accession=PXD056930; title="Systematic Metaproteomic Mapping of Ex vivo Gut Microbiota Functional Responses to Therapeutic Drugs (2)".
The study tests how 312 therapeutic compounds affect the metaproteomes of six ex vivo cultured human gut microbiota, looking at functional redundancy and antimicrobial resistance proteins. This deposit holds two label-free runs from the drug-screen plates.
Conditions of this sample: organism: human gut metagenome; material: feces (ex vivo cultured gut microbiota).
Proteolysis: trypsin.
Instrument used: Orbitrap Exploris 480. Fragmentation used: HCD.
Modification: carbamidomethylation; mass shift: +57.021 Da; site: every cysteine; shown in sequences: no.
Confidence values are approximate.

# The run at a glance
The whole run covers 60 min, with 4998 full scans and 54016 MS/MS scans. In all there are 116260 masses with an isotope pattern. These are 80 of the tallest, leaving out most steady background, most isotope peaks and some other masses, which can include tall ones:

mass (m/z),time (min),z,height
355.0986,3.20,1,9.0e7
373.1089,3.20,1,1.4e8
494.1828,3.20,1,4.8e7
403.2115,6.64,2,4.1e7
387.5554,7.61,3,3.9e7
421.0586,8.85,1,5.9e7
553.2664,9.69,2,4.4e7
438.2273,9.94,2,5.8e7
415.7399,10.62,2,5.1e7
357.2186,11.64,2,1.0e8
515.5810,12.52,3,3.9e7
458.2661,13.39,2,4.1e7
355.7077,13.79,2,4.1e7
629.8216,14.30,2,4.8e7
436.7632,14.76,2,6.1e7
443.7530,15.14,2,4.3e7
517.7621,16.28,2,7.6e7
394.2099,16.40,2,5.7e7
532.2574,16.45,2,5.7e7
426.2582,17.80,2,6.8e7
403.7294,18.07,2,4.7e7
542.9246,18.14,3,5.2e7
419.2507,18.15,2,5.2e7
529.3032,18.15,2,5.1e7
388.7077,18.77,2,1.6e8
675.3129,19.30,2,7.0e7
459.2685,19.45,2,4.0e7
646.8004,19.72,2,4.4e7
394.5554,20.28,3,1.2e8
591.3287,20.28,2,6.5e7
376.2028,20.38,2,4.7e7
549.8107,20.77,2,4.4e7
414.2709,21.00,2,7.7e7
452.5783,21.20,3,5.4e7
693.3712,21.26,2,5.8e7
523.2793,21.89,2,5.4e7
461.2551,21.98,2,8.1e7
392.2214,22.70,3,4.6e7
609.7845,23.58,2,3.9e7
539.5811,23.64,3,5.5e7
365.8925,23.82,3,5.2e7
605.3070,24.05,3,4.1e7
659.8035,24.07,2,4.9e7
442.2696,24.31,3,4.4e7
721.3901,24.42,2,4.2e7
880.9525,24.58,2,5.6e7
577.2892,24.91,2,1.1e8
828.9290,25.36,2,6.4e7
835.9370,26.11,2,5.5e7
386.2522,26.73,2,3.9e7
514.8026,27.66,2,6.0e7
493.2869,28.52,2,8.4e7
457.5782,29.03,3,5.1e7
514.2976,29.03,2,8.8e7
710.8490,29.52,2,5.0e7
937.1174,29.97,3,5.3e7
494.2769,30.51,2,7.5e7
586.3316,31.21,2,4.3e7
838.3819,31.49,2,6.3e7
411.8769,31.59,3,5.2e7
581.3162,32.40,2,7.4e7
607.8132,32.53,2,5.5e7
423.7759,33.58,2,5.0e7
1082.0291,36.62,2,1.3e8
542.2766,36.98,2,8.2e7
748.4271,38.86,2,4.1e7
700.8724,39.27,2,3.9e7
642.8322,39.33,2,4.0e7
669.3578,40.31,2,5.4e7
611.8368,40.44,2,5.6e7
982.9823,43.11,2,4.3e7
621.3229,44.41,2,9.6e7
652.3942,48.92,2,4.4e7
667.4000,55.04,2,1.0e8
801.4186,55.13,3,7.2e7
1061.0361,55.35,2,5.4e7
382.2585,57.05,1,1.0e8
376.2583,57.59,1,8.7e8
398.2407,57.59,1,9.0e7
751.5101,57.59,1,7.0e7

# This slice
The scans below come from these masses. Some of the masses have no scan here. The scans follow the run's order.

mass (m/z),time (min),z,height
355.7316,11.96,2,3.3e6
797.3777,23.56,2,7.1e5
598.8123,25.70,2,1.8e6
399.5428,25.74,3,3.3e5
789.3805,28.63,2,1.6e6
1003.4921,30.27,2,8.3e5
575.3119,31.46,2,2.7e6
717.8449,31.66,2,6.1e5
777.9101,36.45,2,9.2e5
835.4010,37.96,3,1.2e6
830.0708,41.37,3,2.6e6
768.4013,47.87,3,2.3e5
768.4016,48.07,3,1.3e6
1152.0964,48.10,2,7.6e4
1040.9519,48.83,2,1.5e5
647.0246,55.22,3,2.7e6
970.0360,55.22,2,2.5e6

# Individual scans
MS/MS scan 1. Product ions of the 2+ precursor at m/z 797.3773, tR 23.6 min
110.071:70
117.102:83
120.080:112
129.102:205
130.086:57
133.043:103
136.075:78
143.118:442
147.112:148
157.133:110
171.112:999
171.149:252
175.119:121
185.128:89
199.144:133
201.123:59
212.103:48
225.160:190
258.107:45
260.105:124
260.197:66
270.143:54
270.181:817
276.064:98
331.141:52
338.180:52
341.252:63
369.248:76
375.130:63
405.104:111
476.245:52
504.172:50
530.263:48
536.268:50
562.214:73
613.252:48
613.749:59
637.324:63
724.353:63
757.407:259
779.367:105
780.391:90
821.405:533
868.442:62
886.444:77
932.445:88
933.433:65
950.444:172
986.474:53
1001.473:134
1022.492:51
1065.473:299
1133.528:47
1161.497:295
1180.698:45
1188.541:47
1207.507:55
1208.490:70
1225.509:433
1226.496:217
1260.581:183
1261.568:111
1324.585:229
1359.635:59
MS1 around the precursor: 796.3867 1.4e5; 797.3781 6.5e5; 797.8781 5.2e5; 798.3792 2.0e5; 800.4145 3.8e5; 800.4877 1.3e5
What each peak is: 171.112 b2+; 270.181 b3+; 821.405 y7+; 143.118 a2+; 1225.509 y10+; 1065.473 y9+; 757.407 y7-CH4SO+; 171.149 internal VV-CO; 1324.585 y11+; 129.102 y1-H2O+; 1260.581 y11-CH4SO+; 950.444 y8+; 147.112 y1+; 1001.473 y9-CH4SO+; 199.144 internal VV; 260.105 internal VC; 405.104 internal CDE; 133.043 imm(C(cam)); 276.064 internal CD; 932.445 y8-H2O+; 886.444 y8-CH4SO+; 369.248 b4+; 562.214 internal PSTM[+15.9949]E; 1208.490 y10-NH3+; 260.197 y2+; 933.433 y8-NH3+; 375.130 internal VCD; 724.353 y6+; 637.324 y5+; 341.252 a4+; 613.749 y10++ 13C; 1359.635 y12-CH4SO+; 130.086 y1-NH3+; 1207.507 y10-H2O+; 504.172 internal VCDE; 536.268 y4+; 613.252 y10++
Candidate: AVVVCDEPSTM[+15.9949]ELK, probability 99%

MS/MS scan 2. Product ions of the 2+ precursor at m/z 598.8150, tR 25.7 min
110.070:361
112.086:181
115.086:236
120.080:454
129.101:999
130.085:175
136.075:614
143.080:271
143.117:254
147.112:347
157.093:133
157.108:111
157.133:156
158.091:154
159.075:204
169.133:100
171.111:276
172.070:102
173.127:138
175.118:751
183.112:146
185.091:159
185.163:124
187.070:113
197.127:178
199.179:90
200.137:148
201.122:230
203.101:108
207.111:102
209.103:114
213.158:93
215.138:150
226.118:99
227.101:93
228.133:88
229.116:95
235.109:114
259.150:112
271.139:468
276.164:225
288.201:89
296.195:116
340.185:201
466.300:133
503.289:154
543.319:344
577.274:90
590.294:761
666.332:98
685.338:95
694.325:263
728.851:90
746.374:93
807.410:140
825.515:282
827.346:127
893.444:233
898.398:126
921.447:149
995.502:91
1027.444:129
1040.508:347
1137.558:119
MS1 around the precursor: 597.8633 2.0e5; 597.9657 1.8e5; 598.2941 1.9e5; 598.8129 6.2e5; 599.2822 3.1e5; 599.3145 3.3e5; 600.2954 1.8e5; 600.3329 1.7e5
What each peak is: 590.294 precursor-NH3++; 175.118 y1+; 120.080 imm(F); 1040.508 y8+; 694.325 b5+; 893.444 y7+; 276.164 y2+; 112.086 imm(R-NH3); 503.289 y4+; 158.091 y1-NH3+; 921.447 b7+; 807.410 b6+; 157.108 y1-H2O+; 666.332 a5+; 746.374 y6+
Candidate: RFFNELNTR, probability 99%

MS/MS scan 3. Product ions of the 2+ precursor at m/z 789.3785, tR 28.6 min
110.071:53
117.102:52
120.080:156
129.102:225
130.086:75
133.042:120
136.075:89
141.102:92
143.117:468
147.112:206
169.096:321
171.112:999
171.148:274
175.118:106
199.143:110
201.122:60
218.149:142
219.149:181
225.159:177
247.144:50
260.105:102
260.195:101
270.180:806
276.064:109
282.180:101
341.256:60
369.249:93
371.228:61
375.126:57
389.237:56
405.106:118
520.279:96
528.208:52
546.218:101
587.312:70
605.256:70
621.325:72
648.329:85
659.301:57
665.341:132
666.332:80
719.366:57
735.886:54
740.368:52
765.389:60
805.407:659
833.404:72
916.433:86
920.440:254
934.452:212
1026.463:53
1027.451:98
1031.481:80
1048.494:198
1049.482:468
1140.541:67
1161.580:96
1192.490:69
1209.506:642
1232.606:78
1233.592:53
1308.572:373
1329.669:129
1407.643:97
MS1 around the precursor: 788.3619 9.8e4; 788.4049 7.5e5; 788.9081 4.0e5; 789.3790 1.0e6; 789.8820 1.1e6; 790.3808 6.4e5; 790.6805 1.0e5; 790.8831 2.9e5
Against scan 1, this peptide measures about 16.00 Da lighter. Shared peaks include that scan's b2+, b3+, b4+, y1+ and y2+. Moved by the same mass: that scan's y4+ to 520.279, y5+ to 621.325, y7+ to 805.407, y8+ to 934.452, y9+ to 1049.482.
What each peak is: 171.112 b2+; 270.180 b3+; 805.407 y7+; 1209.506 y10+; 143.117 a2+; 1049.482 y9+; 1308.572 y11+; 171.148 internal VV-CO; 129.102 y1-H2O+; 934.452 y8+; 147.112 y1+; 133.042 imm(C(cam)); 405.106 internal CDE; 199.143 internal VV; 276.064 internal CD; 260.105 internal VC; 546.218 internal PSTME; 260.195 y2+; 1407.643 y12+; 520.279 y4+; 369.249 b4+; 916.433 y8-H2O+; 130.086 y1-NH3+; 621.325 y5+; 605.256 y10++; 1192.490 y10-NH3+; 371.228 y3-H2O+; 341.256 a4+; 659.301 internal PSTMEL; 389.237 y3+
Candidate: AVVVCDEPSTMELK, probability 95%

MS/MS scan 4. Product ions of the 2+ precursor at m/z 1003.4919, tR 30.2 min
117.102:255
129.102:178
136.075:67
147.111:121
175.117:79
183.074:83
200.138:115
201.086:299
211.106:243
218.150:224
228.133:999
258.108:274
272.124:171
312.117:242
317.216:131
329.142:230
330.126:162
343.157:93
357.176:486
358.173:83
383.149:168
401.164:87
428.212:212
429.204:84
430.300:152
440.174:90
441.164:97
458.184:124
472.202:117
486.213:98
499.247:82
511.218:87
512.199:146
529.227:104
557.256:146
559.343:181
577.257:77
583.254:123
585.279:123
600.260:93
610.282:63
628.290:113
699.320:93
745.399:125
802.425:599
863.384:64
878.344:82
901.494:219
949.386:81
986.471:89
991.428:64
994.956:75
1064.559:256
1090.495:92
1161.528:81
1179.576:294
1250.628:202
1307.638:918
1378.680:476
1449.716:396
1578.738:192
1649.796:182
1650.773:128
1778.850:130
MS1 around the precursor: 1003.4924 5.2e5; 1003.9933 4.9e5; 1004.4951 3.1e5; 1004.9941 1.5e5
What each peak is: 228.133 b2+; 1307.638 y13+; 802.425 y8+; 357.176 b3+; 1378.680 y14+; 1449.716 y15+; 201.086 internal EA; 1179.576 y11+; 258.108 internal QE; 1064.559 y10+; 211.106 b2-NH3+; 312.117 internal EAE-H2O; 329.142 internal QEA; 218.150 y2+; 901.494 y9+; 428.212 b4+; 1250.628 y12+; 1649.796 y17+; 559.343 y5+; 129.102 y1-H2O+; 272.124 internal AEA; 330.126 internal EAE; 430.300 y4+; 557.256 b5+; 317.216 y3+; 1778.850 y18+; 745.399 y7+; 458.184 internal QEAE; 147.111 y1+; 200.138 a2+; 628.290 b6+; 343.157 internal AEAA; 699.320 b7+; 401.164 internal EAEA; 183.074 internal EA-H2O; 136.075 imm(Y); 610.282 b6-H2O+
Candidate: VQEAEAAGADYVGGEELVAK, probability 99%

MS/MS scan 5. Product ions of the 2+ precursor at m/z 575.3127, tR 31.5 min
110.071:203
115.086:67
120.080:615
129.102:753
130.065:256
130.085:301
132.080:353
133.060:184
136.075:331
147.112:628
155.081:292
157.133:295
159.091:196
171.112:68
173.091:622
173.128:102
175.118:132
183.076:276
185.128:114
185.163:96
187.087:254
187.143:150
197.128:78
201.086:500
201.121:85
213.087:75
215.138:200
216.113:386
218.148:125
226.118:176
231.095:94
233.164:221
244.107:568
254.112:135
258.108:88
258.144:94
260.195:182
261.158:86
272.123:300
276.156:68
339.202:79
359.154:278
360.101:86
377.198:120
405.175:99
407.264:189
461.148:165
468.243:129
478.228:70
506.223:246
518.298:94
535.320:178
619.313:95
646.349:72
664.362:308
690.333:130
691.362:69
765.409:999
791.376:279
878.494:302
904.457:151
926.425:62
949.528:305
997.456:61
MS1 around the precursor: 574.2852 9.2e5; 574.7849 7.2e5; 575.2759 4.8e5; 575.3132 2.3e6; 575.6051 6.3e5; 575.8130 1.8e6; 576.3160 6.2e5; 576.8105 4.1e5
What each peak is: 765.409 y6+; 129.102 y1-H2O+; 147.112 y1+; 173.091 a2+; 120.080 imm(F); 201.086 b2+; 664.362 y5+; 949.528 y8+; 878.494 y7+; 130.085 y1-NH3+; 272.123 b3+; 157.133 internal AL-CO; 359.154 internal TEQ; 183.076 b2-H2O+; 506.223 internal TEQF; 233.164 internal FI-CO; 215.138 internal LT; 407.264 y3+; 260.195 y2+; 535.320 y4+; 187.143 internal LT-CO; 254.112 b3-H2O+; 468.243 b5-H2O+; 185.128 internal AL; 405.175 internal EQF; 518.298 y4-NH3+; 231.095 internal TE; 258.108 internal EQ; 261.158 internal FI; 197.128 internal LT-H2O; 213.087 internal TE-H2O; 646.349 y5-H2O+
Candidate: EAALTEQFIK, probability 99%

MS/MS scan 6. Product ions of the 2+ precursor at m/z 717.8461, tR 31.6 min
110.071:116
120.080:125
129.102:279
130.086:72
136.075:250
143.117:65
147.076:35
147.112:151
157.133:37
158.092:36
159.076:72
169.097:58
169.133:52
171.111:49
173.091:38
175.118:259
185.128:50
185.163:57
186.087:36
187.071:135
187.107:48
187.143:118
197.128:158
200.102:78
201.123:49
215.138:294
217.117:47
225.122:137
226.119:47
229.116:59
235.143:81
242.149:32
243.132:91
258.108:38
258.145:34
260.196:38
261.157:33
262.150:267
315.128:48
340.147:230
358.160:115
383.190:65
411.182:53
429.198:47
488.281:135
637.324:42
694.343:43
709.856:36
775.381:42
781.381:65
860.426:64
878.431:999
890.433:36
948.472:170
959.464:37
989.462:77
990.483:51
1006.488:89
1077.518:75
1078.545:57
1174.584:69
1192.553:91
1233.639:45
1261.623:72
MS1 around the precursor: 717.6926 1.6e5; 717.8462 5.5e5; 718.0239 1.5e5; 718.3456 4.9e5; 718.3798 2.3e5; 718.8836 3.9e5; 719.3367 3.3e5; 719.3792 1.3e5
What each peak is: 878.431 y8+; 215.138 a2+; 262.150 y2+; 175.118 y1+; 340.147 b3-H2O+; 225.122 b2-H2O+; 187.071 internal DA; 120.080 imm(F); 358.160 b3+; 1192.553 y11+; 243.132 b2+; 1006.488 y9+; 200.102 internal AQ; 989.462 y9-NH3+; 1077.518 y10+; 159.076 internal DA-CO; 781.381 y7+; 860.426 y8-H2O+; 229.116 internal LD; 411.182 b4-H2O+; 201.123 internal LD-CO; 315.128 internal DAQ; 226.119 internal QP; 429.198 b4+; 694.343 y6+; 637.324 y5+; 158.092 y1-NH3+; 261.157 internal FL
Candidate: ELDAQPSGFLDSR, probability 99%

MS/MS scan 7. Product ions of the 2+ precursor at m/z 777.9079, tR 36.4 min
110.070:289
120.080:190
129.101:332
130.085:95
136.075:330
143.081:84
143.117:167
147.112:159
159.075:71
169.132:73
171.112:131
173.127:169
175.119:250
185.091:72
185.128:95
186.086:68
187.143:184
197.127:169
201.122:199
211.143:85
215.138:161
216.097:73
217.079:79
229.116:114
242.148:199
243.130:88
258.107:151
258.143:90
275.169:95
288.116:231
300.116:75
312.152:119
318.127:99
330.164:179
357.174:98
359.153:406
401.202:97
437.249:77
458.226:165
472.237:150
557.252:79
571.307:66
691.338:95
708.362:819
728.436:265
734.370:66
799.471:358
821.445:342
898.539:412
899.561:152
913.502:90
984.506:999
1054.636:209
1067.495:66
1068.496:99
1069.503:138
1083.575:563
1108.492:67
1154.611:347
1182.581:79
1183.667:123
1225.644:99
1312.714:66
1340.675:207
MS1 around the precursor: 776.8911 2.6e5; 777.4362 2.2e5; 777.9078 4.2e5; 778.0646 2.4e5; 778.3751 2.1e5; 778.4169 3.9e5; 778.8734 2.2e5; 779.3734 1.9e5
What each peak is: 984.506 y8+; 708.362 y6+; 1083.575 y9+; 359.153 internal TDAA; 1154.611 y10+; 821.445 y7+; 136.075 imm(Y); 175.119 y1+; 288.116 internal TDA; 1340.675 y12+; 187.143 a2+; 330.164 b3+; 197.127 b2-H2O+; 143.117 internal AV-CO; 215.138 b2+; 258.107 internal DAA; 472.237 b5+; 171.112 internal AV; 312.152 b3-H2O+; 1225.644 y11+; 357.174 internal DAAV; 401.202 b4+; 691.338 y6-NH3+; 211.143 internal IP; 217.079 internal TD; 571.307 b6+; 734.370 b7+
Candidate: ITDAAVYIPVSYSR, probability 99%
Apparently also in the isolation window: AAVEEGVVAGGGVALVR [z=2] - 143.081 b2+; 242.148 b3+; 557.252 b6+; 728.436 y8+; 799.471 y9+; 898.539 y10+; 1054.636 y12+; 1183.667 y13+; 1312.714 y14+

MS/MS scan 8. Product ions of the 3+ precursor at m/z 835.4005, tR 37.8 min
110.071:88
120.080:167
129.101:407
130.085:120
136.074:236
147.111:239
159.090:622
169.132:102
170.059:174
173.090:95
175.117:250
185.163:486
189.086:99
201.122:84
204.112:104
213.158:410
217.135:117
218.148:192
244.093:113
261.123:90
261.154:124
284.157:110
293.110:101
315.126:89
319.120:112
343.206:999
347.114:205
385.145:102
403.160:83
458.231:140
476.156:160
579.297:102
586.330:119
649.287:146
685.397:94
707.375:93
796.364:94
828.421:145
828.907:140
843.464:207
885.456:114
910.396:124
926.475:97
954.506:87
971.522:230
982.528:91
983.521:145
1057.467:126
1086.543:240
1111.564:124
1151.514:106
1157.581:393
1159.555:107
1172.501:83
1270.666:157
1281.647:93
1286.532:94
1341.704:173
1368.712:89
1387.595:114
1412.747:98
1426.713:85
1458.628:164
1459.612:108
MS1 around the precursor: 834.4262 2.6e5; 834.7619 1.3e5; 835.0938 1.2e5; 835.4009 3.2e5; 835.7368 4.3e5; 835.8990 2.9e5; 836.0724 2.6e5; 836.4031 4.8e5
What each peak is: 343.206 y3+; 159.090 imm(W); 1157.581 y11+; 175.117 y1+; 1086.543 y10+; 971.522 y9+; 843.464 y8+; 347.114 b2+; 1341.704 y13+; 476.156 b3+; 1270.666 y12+; 828.421 y16++; 458.231 y4+; 586.330 y5+; 244.093 internal DQ; 319.120 a2+; 1159.555 y21++; 579.297 y11++; 1412.747 y14+; 685.397 y6+; 261.123 internal LM[+15.9949]; 315.126 internal DQA; 954.506 y9-NH3+; 201.122 internal TV; 403.160 internal CEL
Candidate: WCELM[+15.9949]LDQAALADQGTVKDPAR, probability 99%
Apparently also in the isolation window: IVATNDFNFGAMENK [z=2] - 147.111 y1+; 213.158 b2+; 261.154 y2+; 796.364 y7+; 1057.467 y9+; 1172.501 y10+; 1286.532 y11+; 1387.595 y12+; 1458.628 y13+

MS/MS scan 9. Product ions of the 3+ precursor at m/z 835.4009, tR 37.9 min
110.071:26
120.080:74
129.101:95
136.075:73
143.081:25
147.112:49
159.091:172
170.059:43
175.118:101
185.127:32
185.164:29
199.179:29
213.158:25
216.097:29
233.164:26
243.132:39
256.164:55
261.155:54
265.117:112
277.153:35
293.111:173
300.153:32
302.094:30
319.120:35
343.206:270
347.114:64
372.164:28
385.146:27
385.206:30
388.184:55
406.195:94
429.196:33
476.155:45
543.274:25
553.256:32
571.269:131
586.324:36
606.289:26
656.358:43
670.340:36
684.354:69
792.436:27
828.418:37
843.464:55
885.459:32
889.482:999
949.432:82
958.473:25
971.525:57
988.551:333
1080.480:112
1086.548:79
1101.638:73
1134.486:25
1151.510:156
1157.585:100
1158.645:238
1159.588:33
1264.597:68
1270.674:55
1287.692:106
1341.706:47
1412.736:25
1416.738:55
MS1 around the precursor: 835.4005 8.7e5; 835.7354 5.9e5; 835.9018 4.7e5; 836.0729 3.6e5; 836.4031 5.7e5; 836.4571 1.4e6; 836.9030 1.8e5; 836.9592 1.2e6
Same precursor as scan 8 and at about the same time. The peaks in common include that scan's y8+, y9+, y10+, y11+, y12+, y13+, y14+ and y16++.
What each peak is: 343.206 y3+; 159.091 imm(W); 175.118 y1+; 1157.585 y11+; 1086.548 y10+; 347.114 b2+; 971.525 y9+; 256.164 internal AAL; 843.464 y8+; 1270.674 y12+; 1341.706 y13+; 476.155 b3+; 828.418 y16++; 586.324 y5+; 319.120 a2+; 300.153 internal LAD; 385.206 y7-NH3++; 1412.736 y14+; 958.473 y18++
Candidate: WCELM[+15.9949]LDQAALADQGTVKDPAR, probability 99%

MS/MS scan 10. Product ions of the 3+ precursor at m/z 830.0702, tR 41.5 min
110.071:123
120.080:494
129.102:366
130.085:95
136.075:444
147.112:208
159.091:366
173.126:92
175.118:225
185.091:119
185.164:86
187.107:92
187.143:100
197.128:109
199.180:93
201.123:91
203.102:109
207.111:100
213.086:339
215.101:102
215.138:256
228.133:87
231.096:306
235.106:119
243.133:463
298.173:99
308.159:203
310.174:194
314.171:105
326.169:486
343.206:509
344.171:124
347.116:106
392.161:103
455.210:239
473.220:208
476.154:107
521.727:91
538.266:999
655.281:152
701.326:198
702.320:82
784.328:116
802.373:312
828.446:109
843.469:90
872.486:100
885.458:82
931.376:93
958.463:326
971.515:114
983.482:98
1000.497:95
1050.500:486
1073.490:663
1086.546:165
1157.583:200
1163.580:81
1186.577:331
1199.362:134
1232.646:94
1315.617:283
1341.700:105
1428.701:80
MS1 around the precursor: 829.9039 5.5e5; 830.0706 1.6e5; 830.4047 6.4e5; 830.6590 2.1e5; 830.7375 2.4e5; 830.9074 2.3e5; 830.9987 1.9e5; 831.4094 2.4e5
Compared with scan 8, the neutral mass is about 15.99 Da lighter. Recurring here: scan 8's b3+, y1+, y3+, y8+, y9+, y10+, y11+ and y13+.
What each peak is: 1073.490 b19++; 343.206 y3+; 159.091 imm(W); 175.118 y1+; 1157.583 y11+; 1086.546 y10+; 971.515 y9+; 476.154 b3+; 347.116 b2+; 1341.700 y13+; 843.469 y8+
Candidate: WCELMLDQAALADQGTVKDPAR, probability 90%
Apparently also in the isolation window: ETIEIDGVTYPMYK [z=2] - 147.112 y1+; 231.096 b2+; 310.174 y2+; 473.220 b4+; 538.266 y4+; 701.326 b6+; 802.373 y6+; 958.463 b9+; 1186.577 y10+; 1315.617 y11+; 1428.701 y12+

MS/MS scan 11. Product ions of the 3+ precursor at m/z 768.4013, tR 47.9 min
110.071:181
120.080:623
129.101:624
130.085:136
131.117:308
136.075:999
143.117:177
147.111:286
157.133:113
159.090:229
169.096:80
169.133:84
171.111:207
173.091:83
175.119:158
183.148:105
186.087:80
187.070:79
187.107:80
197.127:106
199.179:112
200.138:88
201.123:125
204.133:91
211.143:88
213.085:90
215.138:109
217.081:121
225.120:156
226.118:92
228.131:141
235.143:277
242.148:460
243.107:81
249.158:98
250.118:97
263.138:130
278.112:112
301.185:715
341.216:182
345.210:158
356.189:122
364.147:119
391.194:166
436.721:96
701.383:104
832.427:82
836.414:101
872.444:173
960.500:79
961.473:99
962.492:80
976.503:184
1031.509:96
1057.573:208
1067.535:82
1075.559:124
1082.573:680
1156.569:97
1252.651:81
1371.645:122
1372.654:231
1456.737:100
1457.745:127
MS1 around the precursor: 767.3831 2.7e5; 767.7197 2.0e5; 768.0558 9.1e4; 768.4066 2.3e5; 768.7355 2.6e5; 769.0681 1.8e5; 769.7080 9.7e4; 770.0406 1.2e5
What each peak is: 136.075 imm(Y); 301.185 y3+; 129.101 y1-H2O+; 120.080 imm(F); 242.148 b2+; 147.111 y1+; 1057.573 y11-H2O+; 171.111 internal VA; 976.503 y10+; 110.071 imm(H); 143.117 internal VA-CO; 391.194 internal NYL; 225.120 b2-NH3+; 130.085 y1-NH3+; 1457.745 y14+ 13C; 201.123 internal LS; 1075.559 y11+; 356.189 b3+; 278.112 internal NY; 836.414 y16++; 1456.737 y14+; 250.118 internal NY-CO; 1031.509 y19++; 226.118 internal QP; 204.133 y2+; 243.107 internal QN; 187.107 y2-NH3+; 169.096 internal AP
Candidate: IQNYLSQPFHVAEVFTGAPGK, probability 90%

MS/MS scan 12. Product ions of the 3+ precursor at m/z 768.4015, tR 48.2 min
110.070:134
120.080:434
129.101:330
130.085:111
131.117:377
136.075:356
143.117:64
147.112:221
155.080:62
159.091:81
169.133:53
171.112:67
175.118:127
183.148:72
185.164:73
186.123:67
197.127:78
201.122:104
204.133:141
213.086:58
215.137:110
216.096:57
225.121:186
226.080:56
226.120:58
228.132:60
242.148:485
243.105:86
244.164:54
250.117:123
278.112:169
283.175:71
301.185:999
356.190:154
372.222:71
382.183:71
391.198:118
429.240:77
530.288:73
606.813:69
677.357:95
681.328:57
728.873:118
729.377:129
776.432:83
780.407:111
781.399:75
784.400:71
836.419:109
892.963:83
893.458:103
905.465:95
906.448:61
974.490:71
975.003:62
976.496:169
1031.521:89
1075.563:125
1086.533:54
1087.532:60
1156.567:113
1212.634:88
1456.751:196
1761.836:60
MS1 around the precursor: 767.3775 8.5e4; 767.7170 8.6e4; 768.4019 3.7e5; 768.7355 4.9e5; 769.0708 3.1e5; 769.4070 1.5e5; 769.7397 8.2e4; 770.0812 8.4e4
The same precursor as scan 11 and at about the same time. Recurring here: that scan's y1+, y2+, y3+, y10+, y11+, y14+, y16++ and y19++.
What each peak is: 301.185 y3+; 242.148 b2+; 120.080 imm(F); 136.075 imm(Y); 129.101 y1-H2O+; 147.112 y1+; 1456.751 y14+; 225.121 b2-NH3+; 976.496 y10+; 278.112 internal NY; 356.190 b3+; 204.133 y2+; 110.070 imm(H); 729.377 y14++ 13C; 1075.563 y11+; 250.117 internal NY-CO; 728.873 y14++; 391.198 internal NYL; 130.085 y1-NH3+; 836.419 y16++; 201.122 internal LS; 893.458 y17++ 13C; 905.465 y9+; 677.357 y7+; 1031.521 y19++; 1212.634 y12+; 243.105 internal QN; 776.432 y8+; 892.963 y17++; 429.240 y5+; 530.288 y6+; 784.400 y15-NH3++; 283.175 y3-H2O+; 372.222 y4+; 382.183 internal PFH; 974.490 y18++; 606.813 y12++; 186.123 y2-H2O+; 171.112 internal VA; 143.117 internal VA-CO; 155.080 internal PG; 216.096 internal SQ; 681.328 internal PFHVAE; 1086.533 y20-H2O++
Candidate: IQNYLSQPFHVAEVFTGAPGK, probability 99%

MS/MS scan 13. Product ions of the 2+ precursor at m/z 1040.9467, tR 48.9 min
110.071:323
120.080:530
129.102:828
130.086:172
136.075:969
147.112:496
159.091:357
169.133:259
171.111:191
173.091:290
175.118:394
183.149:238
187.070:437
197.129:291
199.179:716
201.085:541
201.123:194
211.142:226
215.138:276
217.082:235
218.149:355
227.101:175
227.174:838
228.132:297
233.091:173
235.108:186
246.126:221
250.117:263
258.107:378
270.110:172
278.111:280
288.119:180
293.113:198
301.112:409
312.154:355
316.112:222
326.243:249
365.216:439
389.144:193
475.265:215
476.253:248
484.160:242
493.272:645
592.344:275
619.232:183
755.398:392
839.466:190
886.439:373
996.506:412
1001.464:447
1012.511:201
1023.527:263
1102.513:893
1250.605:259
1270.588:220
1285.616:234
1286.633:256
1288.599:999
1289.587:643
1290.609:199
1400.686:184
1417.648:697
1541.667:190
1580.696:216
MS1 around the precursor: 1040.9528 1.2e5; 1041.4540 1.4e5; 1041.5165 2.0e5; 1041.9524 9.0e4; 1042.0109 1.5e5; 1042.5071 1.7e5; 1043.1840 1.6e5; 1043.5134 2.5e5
What each peak is: 1288.599 y10+; 136.075 imm(Y); 1102.513 y9+; 129.102 y1-H2O+; 1417.648 y11+; 493.272 y4+; 201.085 b2+; 120.080 imm(F); 147.112 y1+; 1001.464 y8+; 365.216 y3+; 187.070 internal EG; 301.112 internal GEN; 755.398 y6+; 258.107 b3+; 886.439 y7+; 159.091 imm(W); 218.149 y2+; 228.132 internal VQ; 173.091 a2+; 278.111 internal NY; 592.344 y5+; 250.117 internal NY-CO; 476.253 y4-NH3+; 484.160 b5-NH3+; 217.082 internal TD; 316.112 internal EGE; 1270.588 y10-H2O+; 1580.696 y12+; 475.265 y4-H2O+; 293.113 internal YE; 201.123 y2-NH3+; 130.086 y1-NH3+
Candidate: AEGENYEWTDMYVQFAK, probability 99%

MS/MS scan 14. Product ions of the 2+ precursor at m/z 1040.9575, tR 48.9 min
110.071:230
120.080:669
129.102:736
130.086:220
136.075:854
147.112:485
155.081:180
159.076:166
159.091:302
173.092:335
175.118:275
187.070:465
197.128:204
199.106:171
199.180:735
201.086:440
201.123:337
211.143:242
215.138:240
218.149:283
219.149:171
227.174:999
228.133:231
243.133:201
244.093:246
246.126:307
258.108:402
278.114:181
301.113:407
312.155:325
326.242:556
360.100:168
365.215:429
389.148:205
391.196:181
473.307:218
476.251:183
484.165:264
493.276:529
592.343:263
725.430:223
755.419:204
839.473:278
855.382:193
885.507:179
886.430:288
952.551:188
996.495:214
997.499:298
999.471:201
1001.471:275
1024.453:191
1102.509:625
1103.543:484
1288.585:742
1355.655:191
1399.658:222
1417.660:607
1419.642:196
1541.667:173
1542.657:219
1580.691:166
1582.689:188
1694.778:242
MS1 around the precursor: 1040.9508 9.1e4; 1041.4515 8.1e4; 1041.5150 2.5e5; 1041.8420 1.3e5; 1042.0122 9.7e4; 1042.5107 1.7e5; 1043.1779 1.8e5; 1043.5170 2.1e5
The same precursor as scan 13 and at about the same time. Recurring here: that scan's y3+, y4+, y5+, y8+, y9+, y10+, y11+ and y12+.
What each peak is: 136.075 imm(Y); 1288.585 y10+; 129.102 y1-H2O+; 120.080 imm(F); 1102.509 y9+; 1417.660 y11+; 493.276 y4+; 147.112 y1+; 187.070 internal EG; 201.086 b2+; 365.215 y3+; 301.113 internal GEN; 258.108 b3+; 201.123 y2-NH3+; 173.092 a2+; 159.091 imm(W); 218.149 y2+; 1001.471 y8+; 484.165 b5-NH3+; 592.343 y5+; 244.093 internal EN; 1694.778 y13+; 228.133 internal VQ; 1399.658 y11-H2O+; 130.086 y1-NH3+; 755.419 y6+; 476.251 y4-NH3+; 391.196 internal YVQ; 278.114 internal NY; 159.076 internal EG-CO; 1580.691 y12+
Candidate: AEGENYEWTDMYVQFAK, probability 99%

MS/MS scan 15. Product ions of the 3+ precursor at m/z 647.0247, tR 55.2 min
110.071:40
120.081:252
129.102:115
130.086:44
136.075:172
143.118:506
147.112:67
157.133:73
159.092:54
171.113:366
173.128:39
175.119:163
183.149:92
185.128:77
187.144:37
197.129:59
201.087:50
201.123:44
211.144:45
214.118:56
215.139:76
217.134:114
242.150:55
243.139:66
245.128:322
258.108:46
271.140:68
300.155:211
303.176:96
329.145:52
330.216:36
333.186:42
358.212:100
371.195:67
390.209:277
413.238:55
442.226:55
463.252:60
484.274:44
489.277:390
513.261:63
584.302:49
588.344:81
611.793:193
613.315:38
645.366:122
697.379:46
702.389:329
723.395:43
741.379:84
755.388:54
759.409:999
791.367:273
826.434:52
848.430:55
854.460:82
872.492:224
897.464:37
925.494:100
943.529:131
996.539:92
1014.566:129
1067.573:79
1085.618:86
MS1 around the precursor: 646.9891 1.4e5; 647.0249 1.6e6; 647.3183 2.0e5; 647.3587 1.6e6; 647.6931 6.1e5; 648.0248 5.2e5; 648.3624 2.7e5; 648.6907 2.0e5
What each peak is: 759.409 y9+; 143.118 a2+; 489.277 y5+; 171.113 b2+; 702.389 y8+; 390.209 y4+; 872.492 y10+; 300.155 b3+; 175.119 y1+; 943.529 y11+; 1014.566 y12+; 645.366 y7+; 925.494 b9+; 996.539 b10+; 741.379 b7+; 854.460 b8+; 588.344 y6+; 1067.573 b11+; 185.128 internal LA; 157.133 internal LA-CO; 271.140 internal GGGV; 371.195 internal EQL; 214.118 internal AAA; 413.238 b4+; 242.150 internal QL; 442.226 internal LAEQ; 329.145 internal AEQ; 201.087 internal AE; 258.108 internal EQ; 484.274 b5+; 333.186 y3+; 613.315 b6+
Candidate: GIELAEQLAAALGGGVVGASR, probability 99%

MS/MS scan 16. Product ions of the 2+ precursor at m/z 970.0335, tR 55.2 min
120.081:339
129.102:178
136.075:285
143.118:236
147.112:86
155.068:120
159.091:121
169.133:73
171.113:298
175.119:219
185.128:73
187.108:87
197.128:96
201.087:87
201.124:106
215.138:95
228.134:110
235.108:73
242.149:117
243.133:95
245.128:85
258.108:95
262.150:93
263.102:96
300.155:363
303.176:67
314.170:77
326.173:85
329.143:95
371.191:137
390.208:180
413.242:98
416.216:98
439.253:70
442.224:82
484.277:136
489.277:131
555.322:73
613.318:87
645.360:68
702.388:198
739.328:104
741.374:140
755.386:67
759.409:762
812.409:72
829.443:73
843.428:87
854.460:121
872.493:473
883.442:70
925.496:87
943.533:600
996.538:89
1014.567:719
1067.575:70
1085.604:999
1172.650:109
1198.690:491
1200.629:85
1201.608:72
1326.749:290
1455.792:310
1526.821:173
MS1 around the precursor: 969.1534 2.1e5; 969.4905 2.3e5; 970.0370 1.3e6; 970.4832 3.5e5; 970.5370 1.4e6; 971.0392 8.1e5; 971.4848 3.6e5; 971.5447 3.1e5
The same neutral mass as scan 15, at another charge and at about the same time. Recurring here: scan 15's y4+, y5+, y7+, y8+, y9+, y10+, y11+ and y12+.
What each peak is: 1085.604 y13+; 759.409 y9+; 1014.567 y12+; 943.533 y11+; 1198.690 y14+; 872.493 y10+; 300.155 b3+; 1455.792 y16+; 171.113 b2+; 1326.749 y15+; 143.118 a2+; 175.119 y1+; 702.388 y8+; 390.208 y4+; 1526.821 y17+; 741.374 b7+; 371.191 internal EQL; 484.277 b5+; 489.277 y5+; 854.460 b8+; 242.149 internal QL; 228.134 internal LGG; 413.242 b4+; 243.133 internal IE; 215.138 internal IE-CO; 258.108 internal EQ; 329.143 internal AEQ; 262.150 y2+; 996.538 b10+; 613.318 b6+; 925.496 b9+; 201.087 internal AE; 314.170 internal ELA; 185.128 internal LA; 1067.575 b11+; 645.360 y7+
Candidate: GIELAEQLAAALGGGVVGASR, probability 99%

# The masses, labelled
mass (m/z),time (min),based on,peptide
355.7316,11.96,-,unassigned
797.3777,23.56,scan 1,AVVVCDEPSTM[+15.9949]ELK
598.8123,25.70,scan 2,RFFNELNTR
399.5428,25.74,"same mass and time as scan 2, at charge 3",RFFNELNTR
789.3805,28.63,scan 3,AVVVCDEPSTMELK
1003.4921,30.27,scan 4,VQEAEAAGADYVGGEELVAK
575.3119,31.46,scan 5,EAALTEQFIK
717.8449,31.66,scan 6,ELDAQPSGFLDSR
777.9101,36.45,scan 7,ITDAAVYIPVSYSR
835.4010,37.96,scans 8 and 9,WCELM[+15.9949]LDQAALADQGTVKDPAR
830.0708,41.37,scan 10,WCELMLDQAALADQGTVKDPAR
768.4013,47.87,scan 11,IQNYLSQPFHVAEVFTGAPGK
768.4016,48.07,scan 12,IQNYLSQPFHVAEVFTGAPGK
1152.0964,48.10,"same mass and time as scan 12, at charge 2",IQNYLSQPFHVAEVFTGAPGK
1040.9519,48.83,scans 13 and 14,AEGENYEWTDMYVQFAK
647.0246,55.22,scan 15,GIELAEQLAAALGGGVVGASR
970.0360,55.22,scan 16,GIELAEQLAAALGGGVVGASR